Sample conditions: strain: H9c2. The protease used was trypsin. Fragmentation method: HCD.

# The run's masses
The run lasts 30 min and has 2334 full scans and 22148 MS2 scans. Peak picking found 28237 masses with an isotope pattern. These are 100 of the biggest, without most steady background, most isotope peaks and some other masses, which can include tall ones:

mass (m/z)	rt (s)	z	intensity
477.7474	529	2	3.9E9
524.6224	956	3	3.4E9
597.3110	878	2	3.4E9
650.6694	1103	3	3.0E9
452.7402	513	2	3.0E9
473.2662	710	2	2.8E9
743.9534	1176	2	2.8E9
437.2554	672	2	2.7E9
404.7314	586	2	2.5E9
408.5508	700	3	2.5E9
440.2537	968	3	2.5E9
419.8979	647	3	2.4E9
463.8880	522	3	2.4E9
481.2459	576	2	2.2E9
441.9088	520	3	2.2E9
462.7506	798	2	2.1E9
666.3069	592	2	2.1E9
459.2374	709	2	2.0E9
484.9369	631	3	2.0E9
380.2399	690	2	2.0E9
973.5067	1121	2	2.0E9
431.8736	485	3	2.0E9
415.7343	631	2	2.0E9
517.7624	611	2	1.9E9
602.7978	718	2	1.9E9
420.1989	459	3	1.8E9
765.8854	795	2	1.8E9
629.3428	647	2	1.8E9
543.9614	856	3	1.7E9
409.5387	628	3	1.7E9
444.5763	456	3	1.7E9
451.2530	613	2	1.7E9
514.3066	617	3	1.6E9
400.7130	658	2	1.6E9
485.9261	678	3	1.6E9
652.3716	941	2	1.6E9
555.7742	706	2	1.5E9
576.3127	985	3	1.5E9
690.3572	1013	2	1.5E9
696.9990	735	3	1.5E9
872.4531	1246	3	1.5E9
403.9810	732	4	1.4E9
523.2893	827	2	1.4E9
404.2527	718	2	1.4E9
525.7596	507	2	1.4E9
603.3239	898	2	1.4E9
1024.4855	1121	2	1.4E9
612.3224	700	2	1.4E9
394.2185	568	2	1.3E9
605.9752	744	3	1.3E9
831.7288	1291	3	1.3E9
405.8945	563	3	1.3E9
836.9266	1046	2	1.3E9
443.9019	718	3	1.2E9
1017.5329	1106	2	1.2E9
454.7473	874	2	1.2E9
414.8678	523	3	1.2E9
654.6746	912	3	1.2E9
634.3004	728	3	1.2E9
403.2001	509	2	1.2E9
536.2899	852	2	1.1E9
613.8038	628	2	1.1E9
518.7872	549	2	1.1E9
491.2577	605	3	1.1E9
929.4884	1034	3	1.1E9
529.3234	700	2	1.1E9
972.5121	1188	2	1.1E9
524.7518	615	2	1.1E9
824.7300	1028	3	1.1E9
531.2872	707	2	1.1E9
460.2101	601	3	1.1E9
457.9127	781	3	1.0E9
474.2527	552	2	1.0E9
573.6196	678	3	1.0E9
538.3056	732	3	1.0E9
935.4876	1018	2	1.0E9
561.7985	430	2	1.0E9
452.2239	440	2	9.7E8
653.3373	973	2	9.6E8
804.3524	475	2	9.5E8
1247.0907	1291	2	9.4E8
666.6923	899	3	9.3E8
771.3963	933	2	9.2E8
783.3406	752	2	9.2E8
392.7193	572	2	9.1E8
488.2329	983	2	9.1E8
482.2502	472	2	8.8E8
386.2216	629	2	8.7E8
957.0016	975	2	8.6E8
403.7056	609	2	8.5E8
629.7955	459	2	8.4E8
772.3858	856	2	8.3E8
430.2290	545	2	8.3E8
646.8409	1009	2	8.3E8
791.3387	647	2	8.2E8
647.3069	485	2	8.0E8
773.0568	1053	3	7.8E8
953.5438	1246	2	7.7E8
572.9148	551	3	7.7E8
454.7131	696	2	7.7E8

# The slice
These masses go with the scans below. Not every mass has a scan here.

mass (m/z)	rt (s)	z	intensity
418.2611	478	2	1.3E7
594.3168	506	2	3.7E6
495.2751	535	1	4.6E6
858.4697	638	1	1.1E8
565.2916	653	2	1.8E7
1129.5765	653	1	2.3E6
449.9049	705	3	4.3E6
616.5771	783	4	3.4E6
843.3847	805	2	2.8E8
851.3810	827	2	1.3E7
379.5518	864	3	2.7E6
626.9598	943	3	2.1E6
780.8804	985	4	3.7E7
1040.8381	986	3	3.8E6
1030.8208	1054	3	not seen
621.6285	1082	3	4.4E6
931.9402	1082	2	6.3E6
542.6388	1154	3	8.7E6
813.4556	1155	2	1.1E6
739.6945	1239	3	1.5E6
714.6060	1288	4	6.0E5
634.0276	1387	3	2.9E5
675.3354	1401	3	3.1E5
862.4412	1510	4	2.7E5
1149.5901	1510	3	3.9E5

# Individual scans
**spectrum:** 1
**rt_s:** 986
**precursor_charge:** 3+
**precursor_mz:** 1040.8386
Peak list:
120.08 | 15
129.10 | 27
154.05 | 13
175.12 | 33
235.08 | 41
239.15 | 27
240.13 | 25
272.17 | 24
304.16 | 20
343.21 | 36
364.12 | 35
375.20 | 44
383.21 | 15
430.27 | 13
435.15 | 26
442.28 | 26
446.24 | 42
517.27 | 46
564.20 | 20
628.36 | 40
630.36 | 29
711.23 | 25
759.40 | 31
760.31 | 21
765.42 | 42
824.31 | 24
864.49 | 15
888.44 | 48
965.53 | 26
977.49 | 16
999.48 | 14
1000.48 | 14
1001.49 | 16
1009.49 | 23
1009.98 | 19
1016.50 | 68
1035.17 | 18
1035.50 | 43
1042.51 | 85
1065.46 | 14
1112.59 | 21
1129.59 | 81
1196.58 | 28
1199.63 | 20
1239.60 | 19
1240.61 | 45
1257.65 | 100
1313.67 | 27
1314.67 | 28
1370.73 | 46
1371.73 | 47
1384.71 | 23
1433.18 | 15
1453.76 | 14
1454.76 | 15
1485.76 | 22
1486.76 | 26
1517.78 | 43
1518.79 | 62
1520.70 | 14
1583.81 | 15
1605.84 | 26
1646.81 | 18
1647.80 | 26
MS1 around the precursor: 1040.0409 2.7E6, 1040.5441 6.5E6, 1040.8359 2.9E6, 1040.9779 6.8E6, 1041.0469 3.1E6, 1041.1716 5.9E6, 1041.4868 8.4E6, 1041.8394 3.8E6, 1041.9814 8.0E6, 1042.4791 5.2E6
Ions assigned: 1035.50 -> precursor-NH3^3 M+1 | 765.42 -> y6 | 628.36 -> y5 | 343.21 -> y3 | 175.12 -> y1 | 1314.67 -> y11 M+1 | 1313.67 -> y11 | 239.15 -> b2-H2O | 965.53 -> y8 | 442.28 -> y4 | 1486.76 -> y13 M+1 | 240.13 -> b2-NH3 | 272.17 -> y2 | 1384.71 -> y12 | 1485.76 -> y13 | 1112.59 -> y9 | 1199.63 -> y10 | 1239.60 -> y23^2 | 1035.17 -> precursor-NH3^3 | 864.49 -> y7 | 120.08 -> b2-H2O^2 | 383.21 -> y6^2
Rank 1: QKTGLDSPTGFDSSDVTANSFTVHWVAPR, probability 99%

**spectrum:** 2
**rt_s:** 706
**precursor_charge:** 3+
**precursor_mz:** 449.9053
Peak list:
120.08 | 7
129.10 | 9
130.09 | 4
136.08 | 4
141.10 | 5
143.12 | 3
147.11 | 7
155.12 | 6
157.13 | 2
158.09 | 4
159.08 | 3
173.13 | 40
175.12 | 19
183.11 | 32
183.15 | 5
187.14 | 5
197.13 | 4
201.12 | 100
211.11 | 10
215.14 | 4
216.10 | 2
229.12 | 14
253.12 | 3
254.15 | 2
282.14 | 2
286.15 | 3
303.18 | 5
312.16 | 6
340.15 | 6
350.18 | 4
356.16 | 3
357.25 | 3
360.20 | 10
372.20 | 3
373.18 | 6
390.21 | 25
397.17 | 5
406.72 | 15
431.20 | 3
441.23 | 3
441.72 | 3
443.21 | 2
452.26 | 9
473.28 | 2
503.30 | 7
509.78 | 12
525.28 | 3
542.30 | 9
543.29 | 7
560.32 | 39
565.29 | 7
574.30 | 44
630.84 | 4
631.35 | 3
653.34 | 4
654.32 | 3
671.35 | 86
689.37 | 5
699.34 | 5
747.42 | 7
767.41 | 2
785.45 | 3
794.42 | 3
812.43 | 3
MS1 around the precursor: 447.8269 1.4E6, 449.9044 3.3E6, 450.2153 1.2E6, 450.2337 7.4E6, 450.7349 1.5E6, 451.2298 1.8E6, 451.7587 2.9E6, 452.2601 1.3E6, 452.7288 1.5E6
Ions assigned: 201.12 -> b2 | 574.30 -> y9^2 | 173.13 -> a2 | 183.11 -> b2-H2O | 175.12 -> y1 | 509.78 -> y8^2 | 452.26 -> y7^2 | 565.29 -> y9-H2O^2 | 747.42 -> y6 | 120.08 -> imm(F) | 312.16 -> b3-H2O | 158.09 -> y1-NH3 | 630.84 -> y10^2
Rank 1: SLEDRPQFISR, probability 98%

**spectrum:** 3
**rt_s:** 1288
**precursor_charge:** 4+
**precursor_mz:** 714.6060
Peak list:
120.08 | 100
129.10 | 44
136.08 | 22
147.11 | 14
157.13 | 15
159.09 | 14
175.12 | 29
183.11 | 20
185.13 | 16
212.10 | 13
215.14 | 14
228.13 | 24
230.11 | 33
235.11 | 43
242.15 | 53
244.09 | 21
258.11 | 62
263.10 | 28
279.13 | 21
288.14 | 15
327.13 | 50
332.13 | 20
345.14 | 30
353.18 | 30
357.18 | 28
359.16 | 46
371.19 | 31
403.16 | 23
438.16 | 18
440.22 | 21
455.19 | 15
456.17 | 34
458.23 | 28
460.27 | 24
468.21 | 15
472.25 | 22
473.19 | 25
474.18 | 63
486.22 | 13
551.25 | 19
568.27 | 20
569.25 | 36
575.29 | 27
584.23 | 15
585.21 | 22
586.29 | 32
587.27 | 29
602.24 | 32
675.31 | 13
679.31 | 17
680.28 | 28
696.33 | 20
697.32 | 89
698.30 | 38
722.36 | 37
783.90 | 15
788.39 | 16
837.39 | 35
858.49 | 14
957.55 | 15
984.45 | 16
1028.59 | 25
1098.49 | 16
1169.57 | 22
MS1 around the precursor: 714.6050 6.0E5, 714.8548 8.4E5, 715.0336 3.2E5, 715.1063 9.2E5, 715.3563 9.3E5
Ions assigned: 120.08 -> imm(F) | 722.36 -> y5 | 837.39 -> y6 | 175.12 -> y1 | 575.29 -> y4 | 228.13 -> b2 | 460.27 -> y3 | 1169.57 -> b10 | 1098.49 -> y8 | 984.45 -> y7 | 159.09 -> imm(W)
Rank 1: LNDALDRLEELKEFANFDFDVWR, probability 90%

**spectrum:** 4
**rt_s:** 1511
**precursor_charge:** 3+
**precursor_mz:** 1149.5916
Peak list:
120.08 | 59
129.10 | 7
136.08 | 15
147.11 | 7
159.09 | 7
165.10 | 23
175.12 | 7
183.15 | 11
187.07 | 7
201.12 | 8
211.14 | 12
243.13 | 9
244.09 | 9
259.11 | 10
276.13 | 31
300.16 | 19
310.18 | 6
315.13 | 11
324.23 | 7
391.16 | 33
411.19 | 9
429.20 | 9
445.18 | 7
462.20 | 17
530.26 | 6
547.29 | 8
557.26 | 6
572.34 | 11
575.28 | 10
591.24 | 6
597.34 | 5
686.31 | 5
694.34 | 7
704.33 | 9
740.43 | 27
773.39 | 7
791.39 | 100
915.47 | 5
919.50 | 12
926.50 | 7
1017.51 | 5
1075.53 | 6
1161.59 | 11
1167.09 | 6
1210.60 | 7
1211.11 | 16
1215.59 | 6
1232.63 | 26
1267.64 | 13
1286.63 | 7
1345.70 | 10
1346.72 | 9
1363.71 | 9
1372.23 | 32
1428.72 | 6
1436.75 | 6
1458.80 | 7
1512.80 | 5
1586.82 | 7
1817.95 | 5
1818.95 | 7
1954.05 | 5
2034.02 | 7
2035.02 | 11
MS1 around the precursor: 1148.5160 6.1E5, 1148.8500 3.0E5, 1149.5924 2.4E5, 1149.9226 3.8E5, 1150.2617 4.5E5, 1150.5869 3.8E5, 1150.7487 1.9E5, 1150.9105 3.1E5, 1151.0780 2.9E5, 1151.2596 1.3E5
Ions assigned: 791.39 -> y7 | 120.08 -> imm(F) | 391.16 -> b3 | 1372.23 -> y24^2 | 276.13 -> b2 | 1232.63 -> y11 | 300.16 -> internal-DAL | 462.20 -> b4 | 1211.11 -> y21^2 M+1 | 136.08 -> imm(Y) | 919.50 -> y8 | 211.14 -> internal-PL | 2035.02 -> y18 M+1 | 1161.59 -> y10 | 315.13 -> internal-QDA | 183.15 -> internal-PL-CO | 259.11 -> b2-NH3 | 1345.70 -> y12 | 575.28 -> b5 | 243.13 -> internal-LE | 704.33 -> b6 | 244.09 -> internal-QD | 429.20 -> internal-DALE | 1363.71 -> y24-NH3^2 | 201.12 -> internal-LS | 129.10 -> y1-H2O | 694.34 -> y6 | 187.07 -> internal-DA | 1458.80 -> y13 | 324.23 -> internal-PLL | 773.39 -> y7-H2O | 445.18 -> b4-NH3 | 1210.60 -> y21^2 | 147.11 -> y1 | 1818.95 -> y16 M+1 | 159.09 -> imm(W) | 2034.02 -> y18 | 310.18 -> y2 | 1436.75 -> y25^2 | 1215.59 -> y11-NH3 | 1167.09 -> y20^2 | 1017.51 -> y18^2 | 1817.95 -> y16 | 686.31 -> b6-H2O | 597.34 -> internal-PLLSW
Rank 1: FQDALEPLLSWLTDTEELIANQKPPSAEYK, probability 90%

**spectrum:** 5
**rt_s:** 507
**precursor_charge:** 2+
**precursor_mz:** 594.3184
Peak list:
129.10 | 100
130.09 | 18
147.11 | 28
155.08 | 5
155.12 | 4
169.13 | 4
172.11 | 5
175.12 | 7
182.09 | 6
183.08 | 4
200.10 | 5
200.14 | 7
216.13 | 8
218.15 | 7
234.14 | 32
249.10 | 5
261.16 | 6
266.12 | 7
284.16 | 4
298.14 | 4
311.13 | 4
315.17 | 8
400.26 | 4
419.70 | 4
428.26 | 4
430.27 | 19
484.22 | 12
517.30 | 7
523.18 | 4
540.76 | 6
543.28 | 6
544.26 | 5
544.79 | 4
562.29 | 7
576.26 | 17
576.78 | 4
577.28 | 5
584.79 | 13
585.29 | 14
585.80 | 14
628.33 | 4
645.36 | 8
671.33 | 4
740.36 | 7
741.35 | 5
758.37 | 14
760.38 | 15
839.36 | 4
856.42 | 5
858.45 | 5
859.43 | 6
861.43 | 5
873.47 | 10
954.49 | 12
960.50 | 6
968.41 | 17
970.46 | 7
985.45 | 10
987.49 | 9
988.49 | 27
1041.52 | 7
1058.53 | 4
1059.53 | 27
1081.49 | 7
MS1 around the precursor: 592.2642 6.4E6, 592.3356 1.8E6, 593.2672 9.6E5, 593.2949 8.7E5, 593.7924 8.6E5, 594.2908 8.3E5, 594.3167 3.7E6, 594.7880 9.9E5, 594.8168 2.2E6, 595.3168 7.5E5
Ions assigned: 129.10 -> y1-H2O | 234.14 -> y2 | 147.11 -> y1 | 1059.53 -> y10 | 988.49 -> y9 | 430.27 -> y4 | 130.09 -> y1-NH3 | 760.38 -> y7 | 585.80 -> precursor-NH3^2 | 758.37 -> b7 | 954.49 -> b9 | 873.47 -> y8 | 216.13 -> y2-H2O | 645.36 -> y6 | 315.17 -> b3 | 200.14 -> b2 | 517.30 -> y5 | 1041.52 -> b10 | 740.36 -> b7-H2O | 543.28 -> b5 | 741.35 -> b7-NH3 | 419.70 -> b8-NH3^2 | 628.33 -> y6-NH3 | 284.16 -> internal-SPV | 671.33 -> b6 | 298.14 -> b3-NH3
Rank 1: KADIDQSPVSK, probability 99%

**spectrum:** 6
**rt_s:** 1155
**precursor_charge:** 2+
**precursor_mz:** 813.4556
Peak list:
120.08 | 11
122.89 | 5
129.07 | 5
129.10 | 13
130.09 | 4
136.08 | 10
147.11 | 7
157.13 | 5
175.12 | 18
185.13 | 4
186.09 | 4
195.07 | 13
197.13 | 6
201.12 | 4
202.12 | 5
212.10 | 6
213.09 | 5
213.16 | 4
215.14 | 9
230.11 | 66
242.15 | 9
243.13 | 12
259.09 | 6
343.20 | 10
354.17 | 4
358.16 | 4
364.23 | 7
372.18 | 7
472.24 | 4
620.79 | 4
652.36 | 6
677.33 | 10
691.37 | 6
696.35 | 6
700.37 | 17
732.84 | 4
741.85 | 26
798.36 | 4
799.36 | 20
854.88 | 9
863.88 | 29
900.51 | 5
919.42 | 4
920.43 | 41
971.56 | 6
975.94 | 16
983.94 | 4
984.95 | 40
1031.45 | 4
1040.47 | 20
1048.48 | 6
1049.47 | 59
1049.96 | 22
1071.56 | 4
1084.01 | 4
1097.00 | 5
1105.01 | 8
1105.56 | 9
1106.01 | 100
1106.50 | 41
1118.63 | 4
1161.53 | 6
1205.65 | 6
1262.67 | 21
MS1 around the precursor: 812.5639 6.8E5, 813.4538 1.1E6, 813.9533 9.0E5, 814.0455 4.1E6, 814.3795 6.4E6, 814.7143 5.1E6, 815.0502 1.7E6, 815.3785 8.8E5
Ions assigned: 1262.67 -> y12 | 175.12 -> y1 | 700.37 -> y13^2 | 120.08 -> imm(F) | 364.23 -> b3 | 1205.65 -> y11 | 691.37 -> y13-H2O^2 | 971.56 -> y9 | 900.51 -> y8 | 1118.63 -> y10
Rank 1: LLHGSFAALLEDALR, probability 90%

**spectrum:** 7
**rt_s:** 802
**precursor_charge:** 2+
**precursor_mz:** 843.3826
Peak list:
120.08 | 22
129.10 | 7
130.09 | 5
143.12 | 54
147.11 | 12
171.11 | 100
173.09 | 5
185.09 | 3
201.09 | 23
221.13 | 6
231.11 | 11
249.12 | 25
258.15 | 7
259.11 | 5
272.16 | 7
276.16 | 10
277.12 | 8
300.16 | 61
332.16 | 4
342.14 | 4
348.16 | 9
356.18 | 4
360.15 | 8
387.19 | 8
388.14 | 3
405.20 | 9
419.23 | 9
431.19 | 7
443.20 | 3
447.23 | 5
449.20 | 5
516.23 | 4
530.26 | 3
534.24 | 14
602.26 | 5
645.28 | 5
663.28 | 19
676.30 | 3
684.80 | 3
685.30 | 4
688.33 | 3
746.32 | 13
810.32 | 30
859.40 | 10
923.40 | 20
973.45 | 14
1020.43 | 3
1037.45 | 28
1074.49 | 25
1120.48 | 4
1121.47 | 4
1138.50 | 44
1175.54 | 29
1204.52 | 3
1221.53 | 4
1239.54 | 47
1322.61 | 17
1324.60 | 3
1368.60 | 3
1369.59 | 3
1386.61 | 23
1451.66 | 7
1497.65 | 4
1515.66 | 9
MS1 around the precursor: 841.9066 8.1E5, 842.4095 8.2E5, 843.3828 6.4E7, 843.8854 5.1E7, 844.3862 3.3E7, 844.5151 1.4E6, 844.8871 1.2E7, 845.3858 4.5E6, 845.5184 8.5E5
Ions assigned: 171.11 -> b2 | 300.16 -> b3 | 143.12 -> a2 | 1239.54 -> y10 | 1138.50 -> y9 | 810.32 -> y6 | 1175.54 -> y10-CH4SO | 1037.45 -> y8 | 249.12 -> internal-FT | 1074.49 -> y9-CH4SO | 1386.61 -> y11 | 201.09 -> internal-AE | 120.08 -> imm(F) | 923.40 -> y7 | 663.28 -> y5 | 1322.61 -> y11-CH4SO | 973.45 -> y8-CH4SO | 534.24 -> y4 | 746.32 -> y6-CH4SO | 147.11 -> y1 | 231.11 -> internal-FT-H2O | 276.16 -> y2 | 859.40 -> y7-CH4SO | 348.16 -> internal-AEF | 419.23 -> a4 | 1515.66 -> y12 | 405.20 -> y3 | 277.12 -> internal-EF | 387.19 -> y3-H2O | 129.10 -> y1-H2O | 258.15 -> y2-H2O | 272.16 -> a3 | 1451.66 -> y12-CH4SO | 221.13 -> internal-FT-CO | 130.09 -> y1-NH3 | 447.23 -> b4 | 173.09 -> internal-AE-CO | 259.11 -> internal-EF-H2O | 645.28 -> y5-H2O | 449.20 -> internal-AEFT | 516.23 -> y4-H2O | 1121.47 -> y9-NH3 | 1221.53 -> y10-H2O | 685.30 -> y11-NH3^2 | 1120.48 -> y9-H2O | 1497.65 -> y12-H2O | 1369.59 -> y11-NH3 | 530.26 -> b5-H2O | 684.80 -> y11-H2O^2 | 1368.60 -> y11-H2O | 1020.43 -> y8-NH3 | 388.14 -> internal-EEE
Rank 1: VAEFTTNLM(+15.99)EEEEK, probability 99%

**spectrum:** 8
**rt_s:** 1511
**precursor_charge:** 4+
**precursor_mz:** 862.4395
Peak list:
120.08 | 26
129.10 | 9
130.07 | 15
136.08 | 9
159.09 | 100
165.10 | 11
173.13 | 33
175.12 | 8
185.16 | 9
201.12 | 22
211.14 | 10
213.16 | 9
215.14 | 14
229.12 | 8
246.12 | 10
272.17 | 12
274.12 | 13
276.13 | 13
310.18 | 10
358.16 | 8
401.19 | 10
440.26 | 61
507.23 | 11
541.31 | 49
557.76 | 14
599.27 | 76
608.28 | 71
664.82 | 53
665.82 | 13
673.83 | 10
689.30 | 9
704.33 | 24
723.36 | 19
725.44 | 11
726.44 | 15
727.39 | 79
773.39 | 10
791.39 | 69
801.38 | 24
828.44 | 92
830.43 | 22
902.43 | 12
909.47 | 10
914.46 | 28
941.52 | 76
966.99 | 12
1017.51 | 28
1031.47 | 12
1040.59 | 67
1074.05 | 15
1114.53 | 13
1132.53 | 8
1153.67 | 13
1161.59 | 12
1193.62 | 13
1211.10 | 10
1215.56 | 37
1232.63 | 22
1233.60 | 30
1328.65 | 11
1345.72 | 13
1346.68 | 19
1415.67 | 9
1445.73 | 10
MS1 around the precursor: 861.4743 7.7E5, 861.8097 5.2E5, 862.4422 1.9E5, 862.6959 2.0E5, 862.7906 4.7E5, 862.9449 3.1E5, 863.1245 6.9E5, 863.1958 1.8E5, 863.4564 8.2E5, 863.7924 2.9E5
The same neutral mass as scan 4, in a different charge state and at about the same time. Shared peaks include that scan's b2, b6, y2, y7, y10, y11, y12 and y18^2.
Ions assigned: 159.09 -> imm(W) | 791.39 -> y7 | 1017.51 -> y18^2 | 914.46 -> b8 | 120.08 -> imm(F) | 704.33 -> b6 | 801.38 -> b7 | 1232.63 -> y11 | 1074.05 -> y19^2 | 1345.72 -> y12 | 276.13 -> b2 | 1161.59 -> y10 | 966.99 -> y17^2 | 310.18 -> y2 | 909.47 -> y16^2 | 129.10 -> y1-H2O | 136.08 -> imm(Y)
Rank 1: FQDALEPLLSWLTDTEELIANQKPPSAEYK, probability 90%
Further peaks fit a co-eluting peptide: SIPPYNTEVTETTIVITWTPAPR (3+), giving 175.12 -> y1 | 201.12 -> b2 | 272.17 -> y2 | 440.26 -> y4 | 541.31 -> y5 | 727.39 -> y6 | 828.44 -> y7 | 902.43 -> b8 | 941.52 -> y8 | 1040.59 -> y9 | 1153.67 -> y10

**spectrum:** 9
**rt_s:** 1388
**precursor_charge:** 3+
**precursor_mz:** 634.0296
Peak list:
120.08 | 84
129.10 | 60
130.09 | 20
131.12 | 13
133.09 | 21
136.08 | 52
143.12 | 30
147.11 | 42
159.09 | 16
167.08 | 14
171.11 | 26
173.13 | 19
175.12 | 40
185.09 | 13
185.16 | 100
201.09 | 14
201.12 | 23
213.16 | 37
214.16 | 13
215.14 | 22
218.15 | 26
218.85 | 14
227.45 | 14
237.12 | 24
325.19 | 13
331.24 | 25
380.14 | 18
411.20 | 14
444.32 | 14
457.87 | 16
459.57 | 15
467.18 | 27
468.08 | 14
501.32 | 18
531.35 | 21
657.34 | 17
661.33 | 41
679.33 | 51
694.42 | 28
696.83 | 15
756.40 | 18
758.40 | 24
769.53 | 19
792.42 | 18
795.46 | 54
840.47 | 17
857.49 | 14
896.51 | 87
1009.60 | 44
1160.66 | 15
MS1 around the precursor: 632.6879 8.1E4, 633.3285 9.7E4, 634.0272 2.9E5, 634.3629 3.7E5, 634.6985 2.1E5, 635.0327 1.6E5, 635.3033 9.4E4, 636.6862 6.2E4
Ions assigned: 185.16 -> a2 | 896.51 -> y8 | 129.10 -> y1-H2O | 795.46 -> y7 | 136.08 -> imm(Y) | 679.33 -> b6 | 1009.60 -> y9 | 147.11 -> y1 | 661.33 -> b6-H2O | 213.16 -> b2 | 694.42 -> y6 | 467.18 -> internal-STYD | 218.15 -> y2 | 331.24 -> y3 | 201.12 -> y2-NH3 | 215.14 -> internal-IT | 531.35 -> y5 | 130.09 -> y1-NH3 | 792.42 -> b7 | 444.32 -> y4
Rank 1: VLSTYDIVITTYSLLAK, probability 99%

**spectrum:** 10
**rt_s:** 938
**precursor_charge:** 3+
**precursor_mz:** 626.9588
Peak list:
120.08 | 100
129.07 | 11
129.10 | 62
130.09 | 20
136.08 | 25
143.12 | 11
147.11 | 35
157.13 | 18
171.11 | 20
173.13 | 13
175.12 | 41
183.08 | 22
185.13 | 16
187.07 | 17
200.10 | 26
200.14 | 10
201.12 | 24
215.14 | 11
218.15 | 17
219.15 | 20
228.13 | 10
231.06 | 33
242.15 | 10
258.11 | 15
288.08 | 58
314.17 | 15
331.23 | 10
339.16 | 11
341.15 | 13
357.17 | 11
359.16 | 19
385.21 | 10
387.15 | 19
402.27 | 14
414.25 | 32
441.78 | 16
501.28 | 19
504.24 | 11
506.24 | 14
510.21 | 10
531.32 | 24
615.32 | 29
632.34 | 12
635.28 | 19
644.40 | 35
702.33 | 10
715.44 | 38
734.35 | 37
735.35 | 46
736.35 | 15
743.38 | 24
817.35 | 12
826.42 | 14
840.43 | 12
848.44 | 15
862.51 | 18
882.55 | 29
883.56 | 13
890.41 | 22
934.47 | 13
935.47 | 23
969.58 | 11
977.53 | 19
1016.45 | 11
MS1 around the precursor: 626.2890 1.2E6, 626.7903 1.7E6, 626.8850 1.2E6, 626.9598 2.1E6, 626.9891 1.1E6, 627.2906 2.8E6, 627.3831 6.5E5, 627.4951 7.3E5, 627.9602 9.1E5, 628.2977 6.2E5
Ions assigned: 120.08 -> imm(F) | 288.08 -> b3 | 175.12 -> y1 | 231.06 -> b2 | 414.25 -> y4 | 615.32 -> y6 | 743.38 -> y7 | 890.41 -> y8 | 501.28 -> y5 | 826.42 -> y8-CH4SO
Rank 1: DDGVFVQEVM(+15.99)QNSPAAR, probability 99%

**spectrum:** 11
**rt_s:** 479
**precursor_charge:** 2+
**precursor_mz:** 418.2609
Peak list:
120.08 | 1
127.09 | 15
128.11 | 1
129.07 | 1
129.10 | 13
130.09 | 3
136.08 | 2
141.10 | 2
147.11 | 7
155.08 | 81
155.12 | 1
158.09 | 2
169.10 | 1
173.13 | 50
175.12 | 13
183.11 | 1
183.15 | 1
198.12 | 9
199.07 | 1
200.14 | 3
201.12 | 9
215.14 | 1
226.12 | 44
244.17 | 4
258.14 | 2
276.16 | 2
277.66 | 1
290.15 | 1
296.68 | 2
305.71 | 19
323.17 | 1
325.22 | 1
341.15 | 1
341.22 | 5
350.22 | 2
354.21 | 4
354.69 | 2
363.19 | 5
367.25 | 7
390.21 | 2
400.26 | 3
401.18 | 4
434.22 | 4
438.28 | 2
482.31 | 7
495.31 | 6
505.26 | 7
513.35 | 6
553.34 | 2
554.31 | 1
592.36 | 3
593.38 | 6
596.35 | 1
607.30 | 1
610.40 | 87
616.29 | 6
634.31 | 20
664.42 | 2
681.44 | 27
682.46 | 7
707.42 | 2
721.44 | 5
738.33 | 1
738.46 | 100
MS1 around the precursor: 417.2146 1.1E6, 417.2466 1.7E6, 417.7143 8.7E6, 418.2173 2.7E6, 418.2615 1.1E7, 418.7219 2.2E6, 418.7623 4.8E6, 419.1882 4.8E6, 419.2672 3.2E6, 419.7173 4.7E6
Ions assigned: 738.46 -> y7 | 610.40 -> y5 | 155.08 -> b2 | 226.12 -> b3 | 681.44 -> y6 | 305.71 -> y5^2 | 127.09 -> a2 | 129.10 -> y1-H2O | 198.12 -> a3 | 367.25 -> internal-PLR | 147.11 -> y1 | 513.35 -> y4 | 593.38 -> y5-NH3 | 721.44 -> y7-NH3 | 341.22 -> y6^2 | 244.17 -> y2 | 400.26 -> y3 | 592.36 -> b6 | 130.09 -> y1-NH3 | 141.10 -> internal-AP-CO | 296.68 -> b6^2 | 438.28 -> internal-APLR | 664.42 -> y6-NH3 | 129.07 -> internal-GA | 323.17 -> b4 | 169.10 -> internal-AP
Rank 1: PGAPLRPK, probability 90%

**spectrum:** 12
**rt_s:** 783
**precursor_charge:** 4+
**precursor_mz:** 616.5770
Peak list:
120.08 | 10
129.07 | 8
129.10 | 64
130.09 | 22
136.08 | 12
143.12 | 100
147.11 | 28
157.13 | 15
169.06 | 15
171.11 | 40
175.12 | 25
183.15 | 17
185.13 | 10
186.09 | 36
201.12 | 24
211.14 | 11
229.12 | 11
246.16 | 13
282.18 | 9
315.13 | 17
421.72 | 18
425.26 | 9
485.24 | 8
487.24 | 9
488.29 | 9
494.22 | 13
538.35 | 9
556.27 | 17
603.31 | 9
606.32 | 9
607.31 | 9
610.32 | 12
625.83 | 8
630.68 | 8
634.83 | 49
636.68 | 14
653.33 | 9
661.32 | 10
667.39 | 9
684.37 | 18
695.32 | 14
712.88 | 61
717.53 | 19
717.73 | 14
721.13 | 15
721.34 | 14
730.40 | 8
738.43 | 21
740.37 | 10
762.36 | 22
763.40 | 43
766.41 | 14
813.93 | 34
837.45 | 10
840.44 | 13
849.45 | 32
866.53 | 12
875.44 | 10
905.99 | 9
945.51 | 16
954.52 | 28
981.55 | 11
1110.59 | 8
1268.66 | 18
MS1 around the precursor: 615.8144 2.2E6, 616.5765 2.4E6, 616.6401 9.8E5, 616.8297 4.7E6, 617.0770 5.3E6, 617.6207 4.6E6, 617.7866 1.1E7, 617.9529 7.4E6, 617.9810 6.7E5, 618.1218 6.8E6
Ions assigned: 143.12 -> a2 | 712.88 -> y13^2 | 634.83 -> y11^2 | 763.40 -> y14^2 | 171.11 -> b2 | 186.09 -> internal-GQ | 813.93 -> y15^2 | 849.45 -> y16^2 | 954.52 -> y18^2 | 175.12 -> y1 | 738.43 -> y6 | 1268.66 -> y11 | 684.37 -> y12^2 | 556.27 -> b6 | 315.13 -> internal-GQE | 183.15 -> internal-PL-CO | 945.51 -> y18-H2O^2 | 157.13 -> internal-LA-CO | 766.41 -> b8 | 636.68 -> y18^3 | 840.44 -> y16-H2O^2 | 981.55 -> y8 | 211.14 -> internal-PL | 185.13 -> internal-LA | 837.45 -> b9 | 667.39 -> y5 | 425.26 -> y3 | 653.33 -> b7 | 282.18 -> internal-APL | 538.35 -> y4 | 905.99 -> y17^2 | 606.32 -> y10^2 | 485.24 -> b5 | 625.83 -> y11-H2O^2 | 1110.59 -> y9
Rank 1: AVGQEAPLATTGVGTEDKAELHLR, probability 99%

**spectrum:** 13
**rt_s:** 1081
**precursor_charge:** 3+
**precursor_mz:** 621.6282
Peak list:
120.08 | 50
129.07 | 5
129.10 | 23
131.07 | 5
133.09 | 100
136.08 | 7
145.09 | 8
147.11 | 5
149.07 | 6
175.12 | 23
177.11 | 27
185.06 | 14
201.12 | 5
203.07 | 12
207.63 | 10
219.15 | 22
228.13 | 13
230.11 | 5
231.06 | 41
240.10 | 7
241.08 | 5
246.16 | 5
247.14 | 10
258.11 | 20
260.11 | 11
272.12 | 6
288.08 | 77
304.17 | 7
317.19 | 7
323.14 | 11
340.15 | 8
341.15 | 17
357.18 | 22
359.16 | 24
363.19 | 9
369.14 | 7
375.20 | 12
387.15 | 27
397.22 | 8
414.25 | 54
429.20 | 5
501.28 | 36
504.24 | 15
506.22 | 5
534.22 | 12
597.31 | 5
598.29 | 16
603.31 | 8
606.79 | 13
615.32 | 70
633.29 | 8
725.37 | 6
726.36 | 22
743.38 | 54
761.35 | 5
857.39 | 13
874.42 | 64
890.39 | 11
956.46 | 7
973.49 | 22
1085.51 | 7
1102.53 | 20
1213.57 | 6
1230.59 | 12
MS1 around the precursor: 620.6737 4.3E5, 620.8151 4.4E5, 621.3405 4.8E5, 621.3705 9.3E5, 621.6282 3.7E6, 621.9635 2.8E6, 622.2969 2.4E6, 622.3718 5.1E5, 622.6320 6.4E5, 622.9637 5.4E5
Relative to scan 10, the neutral mass is about 15.99 Da lighter. The peaks in common include that scan's b2, b3, y1, y4, y5, y6 and y7. Shifted by that mass: scan 10's y8 to 874.42.
Ions assigned: 288.08 -> b3 | 615.32 -> y6 | 874.42 -> y8 | 414.25 -> y4 | 743.38 -> y7 | 120.08 -> imm(F) | 231.06 -> b2 | 501.28 -> y5 | 387.15 -> b4 | 359.16 -> a4 | 175.12 -> y1 | 973.49 -> y9 | 357.18 -> internal-VQE | 219.15 -> internal-VF-CO | 726.36 -> y7-NH3 | 258.11 -> internal-QE | 1102.53 -> y10 | 598.29 -> y6-NH3 | 504.24 -> internal-FVQE | 857.39 -> y8-NH3 | 228.13 -> internal-VQ | 606.79 -> y11-H2O^2 | 375.20 -> internal-FVQ | 203.07 -> a2 | 534.22 -> b5 | 1230.59 -> y11 | 260.11 -> internal-MQ | 890.39 -> b8 | 247.14 -> internal-VF | 207.63 -> y4^2 | 363.19 -> y7-H2O^2 | 397.22 -> y4-NH3 | 633.29 -> b6 | 304.17 -> internal-GVF | 956.46 -> y9-NH3 | 317.19 -> y3 | 369.14 -> b4-H2O | 240.10 -> internal-QE-H2O | 1085.51 -> y10-NH3 | 1213.57 -> y11-NH3 | 725.37 -> y7-H2O | 272.12 -> internal-DGV | 230.11 -> internal-QE-CO | 506.22 -> a5 | 246.16 -> y2 | 761.35 -> b7 | 429.20 -> y8-NH3^2 | 597.31 -> y6-H2O
Rank 1: DDGVFVQEVMQNSPAAR, probability 99%

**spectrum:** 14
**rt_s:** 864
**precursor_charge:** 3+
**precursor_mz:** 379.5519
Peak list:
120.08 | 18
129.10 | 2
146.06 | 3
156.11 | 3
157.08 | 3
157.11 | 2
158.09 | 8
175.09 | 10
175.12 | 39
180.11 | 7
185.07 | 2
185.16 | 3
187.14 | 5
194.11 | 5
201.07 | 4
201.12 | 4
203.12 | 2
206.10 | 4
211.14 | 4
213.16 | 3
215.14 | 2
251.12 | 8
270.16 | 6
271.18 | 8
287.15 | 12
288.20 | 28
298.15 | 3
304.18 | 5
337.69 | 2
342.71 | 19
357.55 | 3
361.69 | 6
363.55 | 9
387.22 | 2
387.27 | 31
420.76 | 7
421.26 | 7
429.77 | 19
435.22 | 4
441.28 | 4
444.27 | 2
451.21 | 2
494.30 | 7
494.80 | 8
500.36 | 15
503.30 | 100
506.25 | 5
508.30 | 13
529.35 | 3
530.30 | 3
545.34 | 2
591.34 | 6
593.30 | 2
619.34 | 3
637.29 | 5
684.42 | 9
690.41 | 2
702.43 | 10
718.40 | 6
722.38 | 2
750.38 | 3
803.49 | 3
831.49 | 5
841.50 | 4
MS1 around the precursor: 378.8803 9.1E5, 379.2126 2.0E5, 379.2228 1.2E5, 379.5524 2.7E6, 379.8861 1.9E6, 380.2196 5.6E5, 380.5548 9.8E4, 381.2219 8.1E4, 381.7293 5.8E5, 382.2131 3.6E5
Ions assigned: 503.30 -> y7^2 | 175.12 -> y1 | 387.27 -> y3 | 288.20 -> y2 | 429.77 -> y6^2 | 120.08 -> imm(F) | 500.36 -> y4 | 702.43 -> y5 | 251.12 -> a2 | 158.09 -> y1-NH3 | 271.18 -> y2-NH3 | 506.25 -> internal-FRW(+15.99) | 304.18 -> internal-FR | 637.29 -> b4 | 841.50 -> y6-NH3 | 435.22 -> b3 | 619.34 -> internal-FRW(+15.99)L | 185.16 -> internal-LV-CO | 213.16 -> internal-LV | 750.38 -> b5 | 157.11 -> y1-H2O | 722.38 -> a5
Rank 1: MFRW(+15.99)LVLR, probability 99%

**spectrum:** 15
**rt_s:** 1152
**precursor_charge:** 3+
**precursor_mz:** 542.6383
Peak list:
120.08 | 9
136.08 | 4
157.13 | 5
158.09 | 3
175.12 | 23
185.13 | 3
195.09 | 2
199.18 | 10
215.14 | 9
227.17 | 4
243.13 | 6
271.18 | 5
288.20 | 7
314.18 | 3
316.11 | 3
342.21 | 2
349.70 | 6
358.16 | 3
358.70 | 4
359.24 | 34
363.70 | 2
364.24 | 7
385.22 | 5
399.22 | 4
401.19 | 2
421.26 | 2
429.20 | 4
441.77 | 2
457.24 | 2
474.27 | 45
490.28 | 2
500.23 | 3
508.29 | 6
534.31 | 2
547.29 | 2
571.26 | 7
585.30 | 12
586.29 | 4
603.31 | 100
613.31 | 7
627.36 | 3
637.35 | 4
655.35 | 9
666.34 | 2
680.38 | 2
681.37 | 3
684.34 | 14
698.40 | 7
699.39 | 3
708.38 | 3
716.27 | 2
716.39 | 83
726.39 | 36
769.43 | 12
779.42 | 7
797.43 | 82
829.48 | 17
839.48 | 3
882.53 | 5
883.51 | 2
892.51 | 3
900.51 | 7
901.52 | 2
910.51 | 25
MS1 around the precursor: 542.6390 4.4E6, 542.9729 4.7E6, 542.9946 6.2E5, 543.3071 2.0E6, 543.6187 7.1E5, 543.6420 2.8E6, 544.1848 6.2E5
Same neutral mass as scan 6, at another charge and at about the same time. Shared peaks include that scan's b3, y1 and y8.
Ions assigned: 603.31 -> y5 | 716.39 -> y6 | 797.43 -> b8 | 474.27 -> y4 | 726.39 -> b7 | 359.24 -> y3 | 910.51 -> b9 | 175.12 -> y1 | 829.48 -> y7 | 769.43 -> a8 | 585.30 -> y5-H2O | 199.18 -> a2 | 655.35 -> b6 | 120.08 -> imm(F) | 215.14 -> internal-LE-CO | 698.40 -> a7 | 779.42 -> b8-H2O | 364.24 -> b3 | 288.20 -> y2 | 900.51 -> y8 | 243.13 -> internal-LE | 508.29 -> b5 | 157.13 -> internal-AL-CO | 882.53 -> a9 | 271.18 -> y2-NH3 | 358.70 -> y6^2 | 637.35 -> b6-H2O | 399.22 -> b8^2 | 227.17 -> b2 | 429.20 -> internal-LEDA | 158.09 -> y1-NH3 | 708.38 -> b7-H2O | 185.13 -> internal-AL | 316.11 -> internal-EDA | 627.36 -> a6 | 358.16 -> internal-LED | 892.51 -> b9-H2O | 342.21 -> y3-NH3 | 195.09 -> internal-HG | 421.26 -> b4 | 363.70 -> b7^2 | 457.24 -> y4-NH3
Rank 1: LLHGSFAALLEDALR, probability 99%

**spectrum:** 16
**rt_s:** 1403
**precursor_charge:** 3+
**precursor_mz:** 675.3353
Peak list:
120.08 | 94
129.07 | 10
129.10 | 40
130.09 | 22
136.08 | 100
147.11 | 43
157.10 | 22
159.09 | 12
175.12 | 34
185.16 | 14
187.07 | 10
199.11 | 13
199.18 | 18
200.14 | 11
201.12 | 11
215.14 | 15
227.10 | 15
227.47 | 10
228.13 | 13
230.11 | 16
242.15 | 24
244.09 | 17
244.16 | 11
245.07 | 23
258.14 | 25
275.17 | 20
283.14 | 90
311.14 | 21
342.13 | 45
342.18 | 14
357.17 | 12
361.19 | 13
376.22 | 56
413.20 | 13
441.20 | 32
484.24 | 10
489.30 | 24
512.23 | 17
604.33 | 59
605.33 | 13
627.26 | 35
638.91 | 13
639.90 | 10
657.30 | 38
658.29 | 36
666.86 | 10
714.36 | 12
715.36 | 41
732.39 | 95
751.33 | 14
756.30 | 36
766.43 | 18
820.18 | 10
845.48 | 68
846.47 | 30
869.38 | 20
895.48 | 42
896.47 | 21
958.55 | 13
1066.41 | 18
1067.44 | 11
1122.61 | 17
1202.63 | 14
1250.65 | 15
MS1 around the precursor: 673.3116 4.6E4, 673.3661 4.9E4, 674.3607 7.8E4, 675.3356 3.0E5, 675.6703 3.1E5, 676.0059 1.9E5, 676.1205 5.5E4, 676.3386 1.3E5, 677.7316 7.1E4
Ions assigned: 136.08 -> imm(Y) | 732.39 -> y6 | 120.08 -> imm(F) | 283.14 -> a2 | 845.48 -> y7 | 604.33 -> y5 | 376.22 -> y3 | 342.13 -> internal-PED | 147.11 -> y1 | 715.36 -> y6-NH3 | 129.10 -> y1-H2O | 627.26 -> internal-PEDVAD | 441.20 -> internal-PEDV | 258.14 -> y2-NH3 | 489.30 -> y4 | 242.15 -> internal-IQ | 245.07 -> internal-ED | 130.09 -> y1-NH3 | 311.14 -> b2 | 275.17 -> y2 | 244.09 -> internal-QD | 512.23 -> internal-PEDVA | 230.11 -> internal-TQ | 227.10 -> internal-PE | 215.14 -> internal-IT | 1202.63 -> y10 | 751.33 -> b6 | 958.55 -> y8 | 199.11 -> internal-PE-CO | 357.17 -> internal-IQD | 187.07 -> internal-AD
Rank 1: FYPEDVADELIQDITQK, probability 99%

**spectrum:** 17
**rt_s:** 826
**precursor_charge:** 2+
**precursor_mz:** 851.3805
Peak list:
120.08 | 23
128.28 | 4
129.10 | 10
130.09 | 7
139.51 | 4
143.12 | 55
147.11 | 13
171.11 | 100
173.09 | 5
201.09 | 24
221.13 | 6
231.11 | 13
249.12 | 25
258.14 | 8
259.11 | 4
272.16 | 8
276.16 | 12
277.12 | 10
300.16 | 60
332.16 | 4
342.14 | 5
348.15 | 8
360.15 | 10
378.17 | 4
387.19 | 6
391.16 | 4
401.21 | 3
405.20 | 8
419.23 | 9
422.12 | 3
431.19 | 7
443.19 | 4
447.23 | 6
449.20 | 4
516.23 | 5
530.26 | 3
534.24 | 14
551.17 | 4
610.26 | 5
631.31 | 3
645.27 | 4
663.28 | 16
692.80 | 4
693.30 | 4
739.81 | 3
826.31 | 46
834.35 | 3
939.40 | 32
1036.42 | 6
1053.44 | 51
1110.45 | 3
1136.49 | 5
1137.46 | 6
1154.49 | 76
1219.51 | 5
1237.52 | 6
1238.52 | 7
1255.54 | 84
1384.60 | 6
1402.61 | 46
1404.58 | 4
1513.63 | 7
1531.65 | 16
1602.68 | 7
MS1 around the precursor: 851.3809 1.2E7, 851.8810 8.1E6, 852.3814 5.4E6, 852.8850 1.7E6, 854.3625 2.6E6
Relative to scan 7, the neutral mass is about 16.00 Da heavier. Shared peaks include scan 7's b2, b3, b4, y1, y2, y3, y4 and y5. Shifted by that mass: scan 7's y6 to 826.31, y7 to 939.40, y8 to 1053.44, y9 to 1154.49, y10 to 1255.54.
Ions assigned: 171.11 -> b2 | 1255.54 -> y10 | 1154.49 -> y9 | 300.16 -> b3 | 143.12 -> a2 | 1053.44 -> y8 | 1402.61 -> y11 | 826.31 -> y6 | 939.40 -> y7 | 249.12 -> internal-FT | 201.09 -> internal-AE | 120.08 -> imm(F) | 1531.65 -> y12 | 663.28 -> y5 | 534.24 -> y4 | 231.11 -> internal-FT-H2O | 147.11 -> y1 | 276.16 -> y2 | 129.10 -> y1-H2O | 277.12 -> internal-EF | 360.15 -> internal-EFT-H2O | 419.23 -> a4 | 272.16 -> a3 | 405.20 -> y3 | 348.15 -> internal-AEF | 258.14 -> y2-H2O | 1602.68 -> y13 | 1513.63 -> y12-H2O | 130.09 -> y1-NH3 | 1238.52 -> y10-H2O M+1 | 1137.46 -> y9-NH3 | 1237.52 -> y10-H2O | 1036.42 -> y8-NH3 | 221.13 -> internal-FT-CO | 387.19 -> y3-H2O | 447.23 -> b4 | 1384.60 -> y11-H2O | 173.09 -> internal-AE-CO | 1136.49 -> y9-H2O | 516.23 -> y4-H2O | 693.30 -> y11-NH3^2 | 645.27 -> y5-H2O | 692.80 -> y11-H2O^2 | 449.20 -> internal-AEFT | 391.16 -> internal-NLM(+31.99) | 259.11 -> internal-EF-H2O | 378.17 -> internal-EFT | 551.17 -> internal-M(+31.99)EEE | 530.26 -> b5-H2O | 422.12 -> internal-M(+31.99)EE | 631.31 -> b6-H2O
Rank 1: VAEFTTNLM(+31.99)EEEEK, probability 90%

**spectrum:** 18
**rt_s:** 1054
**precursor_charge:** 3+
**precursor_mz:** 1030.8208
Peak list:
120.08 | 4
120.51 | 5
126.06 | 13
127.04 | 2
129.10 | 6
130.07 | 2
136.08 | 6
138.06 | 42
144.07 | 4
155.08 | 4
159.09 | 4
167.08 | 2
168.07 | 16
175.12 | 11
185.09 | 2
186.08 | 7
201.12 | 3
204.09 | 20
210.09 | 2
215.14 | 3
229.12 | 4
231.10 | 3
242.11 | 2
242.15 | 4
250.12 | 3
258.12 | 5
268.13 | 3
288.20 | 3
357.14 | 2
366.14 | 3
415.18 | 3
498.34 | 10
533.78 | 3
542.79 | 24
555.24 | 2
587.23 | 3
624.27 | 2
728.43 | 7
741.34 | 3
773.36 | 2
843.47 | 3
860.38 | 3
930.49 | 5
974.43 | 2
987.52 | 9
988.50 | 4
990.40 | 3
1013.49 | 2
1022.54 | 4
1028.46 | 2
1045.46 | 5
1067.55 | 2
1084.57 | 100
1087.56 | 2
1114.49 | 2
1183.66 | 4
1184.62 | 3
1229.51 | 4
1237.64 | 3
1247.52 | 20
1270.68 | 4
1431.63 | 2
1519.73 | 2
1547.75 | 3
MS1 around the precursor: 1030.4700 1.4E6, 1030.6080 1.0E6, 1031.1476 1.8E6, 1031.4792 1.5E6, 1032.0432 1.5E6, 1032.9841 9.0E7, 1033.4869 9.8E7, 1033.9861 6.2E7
Ions assigned: 1084.57 -> y10 | 542.79 -> y10^2 | 1247.52 -> b12 | 175.12 -> y1 | 498.34 -> y4 | 987.52 -> y9 | 728.43 -> y6 | 1045.46 -> b10 | 258.12 -> b2 | 930.49 -> y8 | 159.09 -> imm(W) | 1270.68 -> y12 | 242.15 -> internal-ALG | 155.08 -> internal-PG | 1229.51 -> b12-H2O | 533.78 -> y10-H2O^2 | 231.10 -> internal-TE | 843.47 -> y7 | 288.20 -> y2 | 860.38 -> b8 | 167.08 -> internal-PS-H2O | 773.36 -> b7 | 185.09 -> internal-PS | 357.14 -> internal-PGSD | 974.43 -> b9 | 1114.49 -> b11-H2O | 1067.55 -> y10-NH3 | 242.11 -> internal-PGS
Rank 1: WALGTEDSNASDPSTEGTSVPGSDTEPLIR isolated at M+1, probability 90%

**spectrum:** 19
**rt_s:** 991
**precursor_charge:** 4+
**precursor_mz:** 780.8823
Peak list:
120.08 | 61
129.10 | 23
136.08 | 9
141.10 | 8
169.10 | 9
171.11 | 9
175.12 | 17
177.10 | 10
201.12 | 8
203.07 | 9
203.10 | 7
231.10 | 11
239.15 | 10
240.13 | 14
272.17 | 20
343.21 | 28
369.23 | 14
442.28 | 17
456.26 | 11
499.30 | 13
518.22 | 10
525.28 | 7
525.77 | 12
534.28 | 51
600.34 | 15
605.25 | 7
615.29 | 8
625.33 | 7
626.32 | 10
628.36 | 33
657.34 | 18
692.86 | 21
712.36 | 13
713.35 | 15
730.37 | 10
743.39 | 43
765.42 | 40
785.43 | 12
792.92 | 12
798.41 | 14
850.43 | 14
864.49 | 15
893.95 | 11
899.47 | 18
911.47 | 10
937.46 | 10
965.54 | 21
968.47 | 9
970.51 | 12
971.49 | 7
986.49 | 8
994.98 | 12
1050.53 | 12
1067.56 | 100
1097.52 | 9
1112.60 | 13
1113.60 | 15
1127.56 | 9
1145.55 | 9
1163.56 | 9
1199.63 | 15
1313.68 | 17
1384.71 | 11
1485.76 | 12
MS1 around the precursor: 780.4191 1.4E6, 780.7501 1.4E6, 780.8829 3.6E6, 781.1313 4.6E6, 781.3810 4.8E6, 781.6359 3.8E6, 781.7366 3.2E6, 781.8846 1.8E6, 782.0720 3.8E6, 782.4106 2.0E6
The same neutral mass as scan 1, in a different charge state and at about the same time. The peaks in common include scan 1's y6, y7, y8, y9, y10, y11, y12 and y13.
Ions assigned: 120.08 -> b2-H2O^2 | 743.39 -> y13^2 | 765.42 -> y6 | 628.36 -> y5 | 343.21 -> y3 | 692.86 -> y12^2 | 965.54 -> y8 | 272.17 -> y2 | 657.34 -> y11^2 | 175.12 -> y1 | 1313.68 -> y11 | 442.28 -> y4 | 1199.63 -> y10 | 713.35 -> b7-NH3 | 864.49 -> y7 | 1113.60 -> y9 M+1 | 240.13 -> b2-NH3 | 850.43 -> y15^2 | 712.36 -> b7-H2O | 1112.60 -> y9 | 792.92 -> y14^2 | 1485.76 -> y13 | 994.98 -> y18^2 | 893.95 -> y16^2 | 1384.71 -> y12 | 239.15 -> b2-H2O | 626.32 -> b6-NH3 | 937.46 -> y17^2 | 518.22 -> internal-PTGFD | 730.37 -> b7 | 171.11 -> internal-GL | 169.10 -> internal-AP | 968.47 -> b10-NH3 | 203.07 -> internal-DS | 201.12 -> internal-VT | 141.10 -> internal-AP-CO | 615.29 -> b12-H2O^2 | 625.33 -> b6-H2O
Rank 1: QKTGLDSPTGFDSSDVTANSFTVHWVAPR, probability 99%
Further peaks fit a co-eluting peptide: TETITGFQVDAIPANGQTPVQR (3+), giving 231.10 -> b2 | 499.30 -> y4 | 785.43 -> y7 | 899.47 -> y8 | 970.51 -> y9 | 1067.56 -> y10 | 1163.56 -> b11

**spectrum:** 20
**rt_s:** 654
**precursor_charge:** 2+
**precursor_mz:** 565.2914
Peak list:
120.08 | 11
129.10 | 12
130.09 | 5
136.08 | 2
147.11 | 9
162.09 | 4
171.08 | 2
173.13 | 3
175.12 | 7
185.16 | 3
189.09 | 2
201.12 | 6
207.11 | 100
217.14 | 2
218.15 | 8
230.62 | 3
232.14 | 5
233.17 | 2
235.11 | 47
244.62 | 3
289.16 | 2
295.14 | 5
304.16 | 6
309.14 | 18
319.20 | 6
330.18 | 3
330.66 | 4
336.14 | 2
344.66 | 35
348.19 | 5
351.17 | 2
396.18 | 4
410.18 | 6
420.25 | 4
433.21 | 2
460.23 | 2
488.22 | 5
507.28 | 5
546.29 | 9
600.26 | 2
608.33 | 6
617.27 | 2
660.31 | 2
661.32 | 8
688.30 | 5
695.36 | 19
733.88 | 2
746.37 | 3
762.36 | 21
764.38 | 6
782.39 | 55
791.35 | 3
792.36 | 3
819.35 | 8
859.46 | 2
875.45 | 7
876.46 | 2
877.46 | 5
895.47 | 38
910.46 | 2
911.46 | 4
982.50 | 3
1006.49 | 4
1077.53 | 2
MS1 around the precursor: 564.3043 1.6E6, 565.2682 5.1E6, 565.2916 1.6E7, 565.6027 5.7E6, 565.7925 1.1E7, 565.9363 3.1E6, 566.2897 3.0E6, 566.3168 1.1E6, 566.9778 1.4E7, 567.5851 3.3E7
Ions assigned: 207.11 -> a2 | 782.39 -> y8 | 235.11 -> b2 | 895.47 -> y9 | 695.36 -> y7 | 129.10 -> y1-H2O | 120.08 -> imm(F) | 147.11 -> y1 | 218.15 -> y2 | 319.20 -> y3 | 201.12 -> y2-NH3 | 608.33 -> y6 | 764.38 -> y8-H2O | 877.46 -> y9-H2O | 507.28 -> y5 | 348.19 -> b3 | 130.09 -> y1-NH3 | 420.25 -> y4 | 171.08 -> internal-ST-H2O | 189.09 -> internal-ST
Rank 1: SFLSSTSTTAK, probability 99%

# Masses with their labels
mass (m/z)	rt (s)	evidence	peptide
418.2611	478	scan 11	PGAPLRPK
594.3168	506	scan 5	KADIDQSPVSK
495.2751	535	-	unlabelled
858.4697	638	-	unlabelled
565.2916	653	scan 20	SFLSSTSTTAK
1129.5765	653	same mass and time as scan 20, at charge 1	SFLSSTSTTAK
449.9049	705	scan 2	SLEDRPQFISR
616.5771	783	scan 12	AVGQEAPLATTGVGTEDKAELHLR
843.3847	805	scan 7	VAEFTTNLM(+15.99)EEEEK
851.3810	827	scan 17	VAEFTTNLM(+31.99)EEEEK
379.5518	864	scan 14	MFRW(+15.99)LVLR
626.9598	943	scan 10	DDGVFVQEVM(+15.99)QNSPAAR
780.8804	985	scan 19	QKTGLDSPTGFDSSDVTANSFTVHWVAPR
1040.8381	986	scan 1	QKTGLDSPTGFDSSDVTANSFTVHWVAPR
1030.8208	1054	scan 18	WALGTEDSNASDPSTEGTSVPGSDTEPLIR isolated at M+1
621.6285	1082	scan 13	DDGVFVQEVMQNSPAAR
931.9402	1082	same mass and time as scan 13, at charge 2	DDGVFVQEVMQNSPAAR
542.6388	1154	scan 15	LLHGSFAALLEDALR
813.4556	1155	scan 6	LLHGSFAALLEDALR
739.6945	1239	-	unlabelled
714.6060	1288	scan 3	LNDALDRLEELKEFANFDFDVWR
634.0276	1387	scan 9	VLSTYDIVITTYSLLAK
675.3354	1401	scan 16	FYPEDVADELIQDITQK
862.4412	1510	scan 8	FQDALEPLLSWLTDTEELIANQKPPSAEYK
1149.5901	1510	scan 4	FQDALEPLLSWLTDTEELIANQKPPSAEYK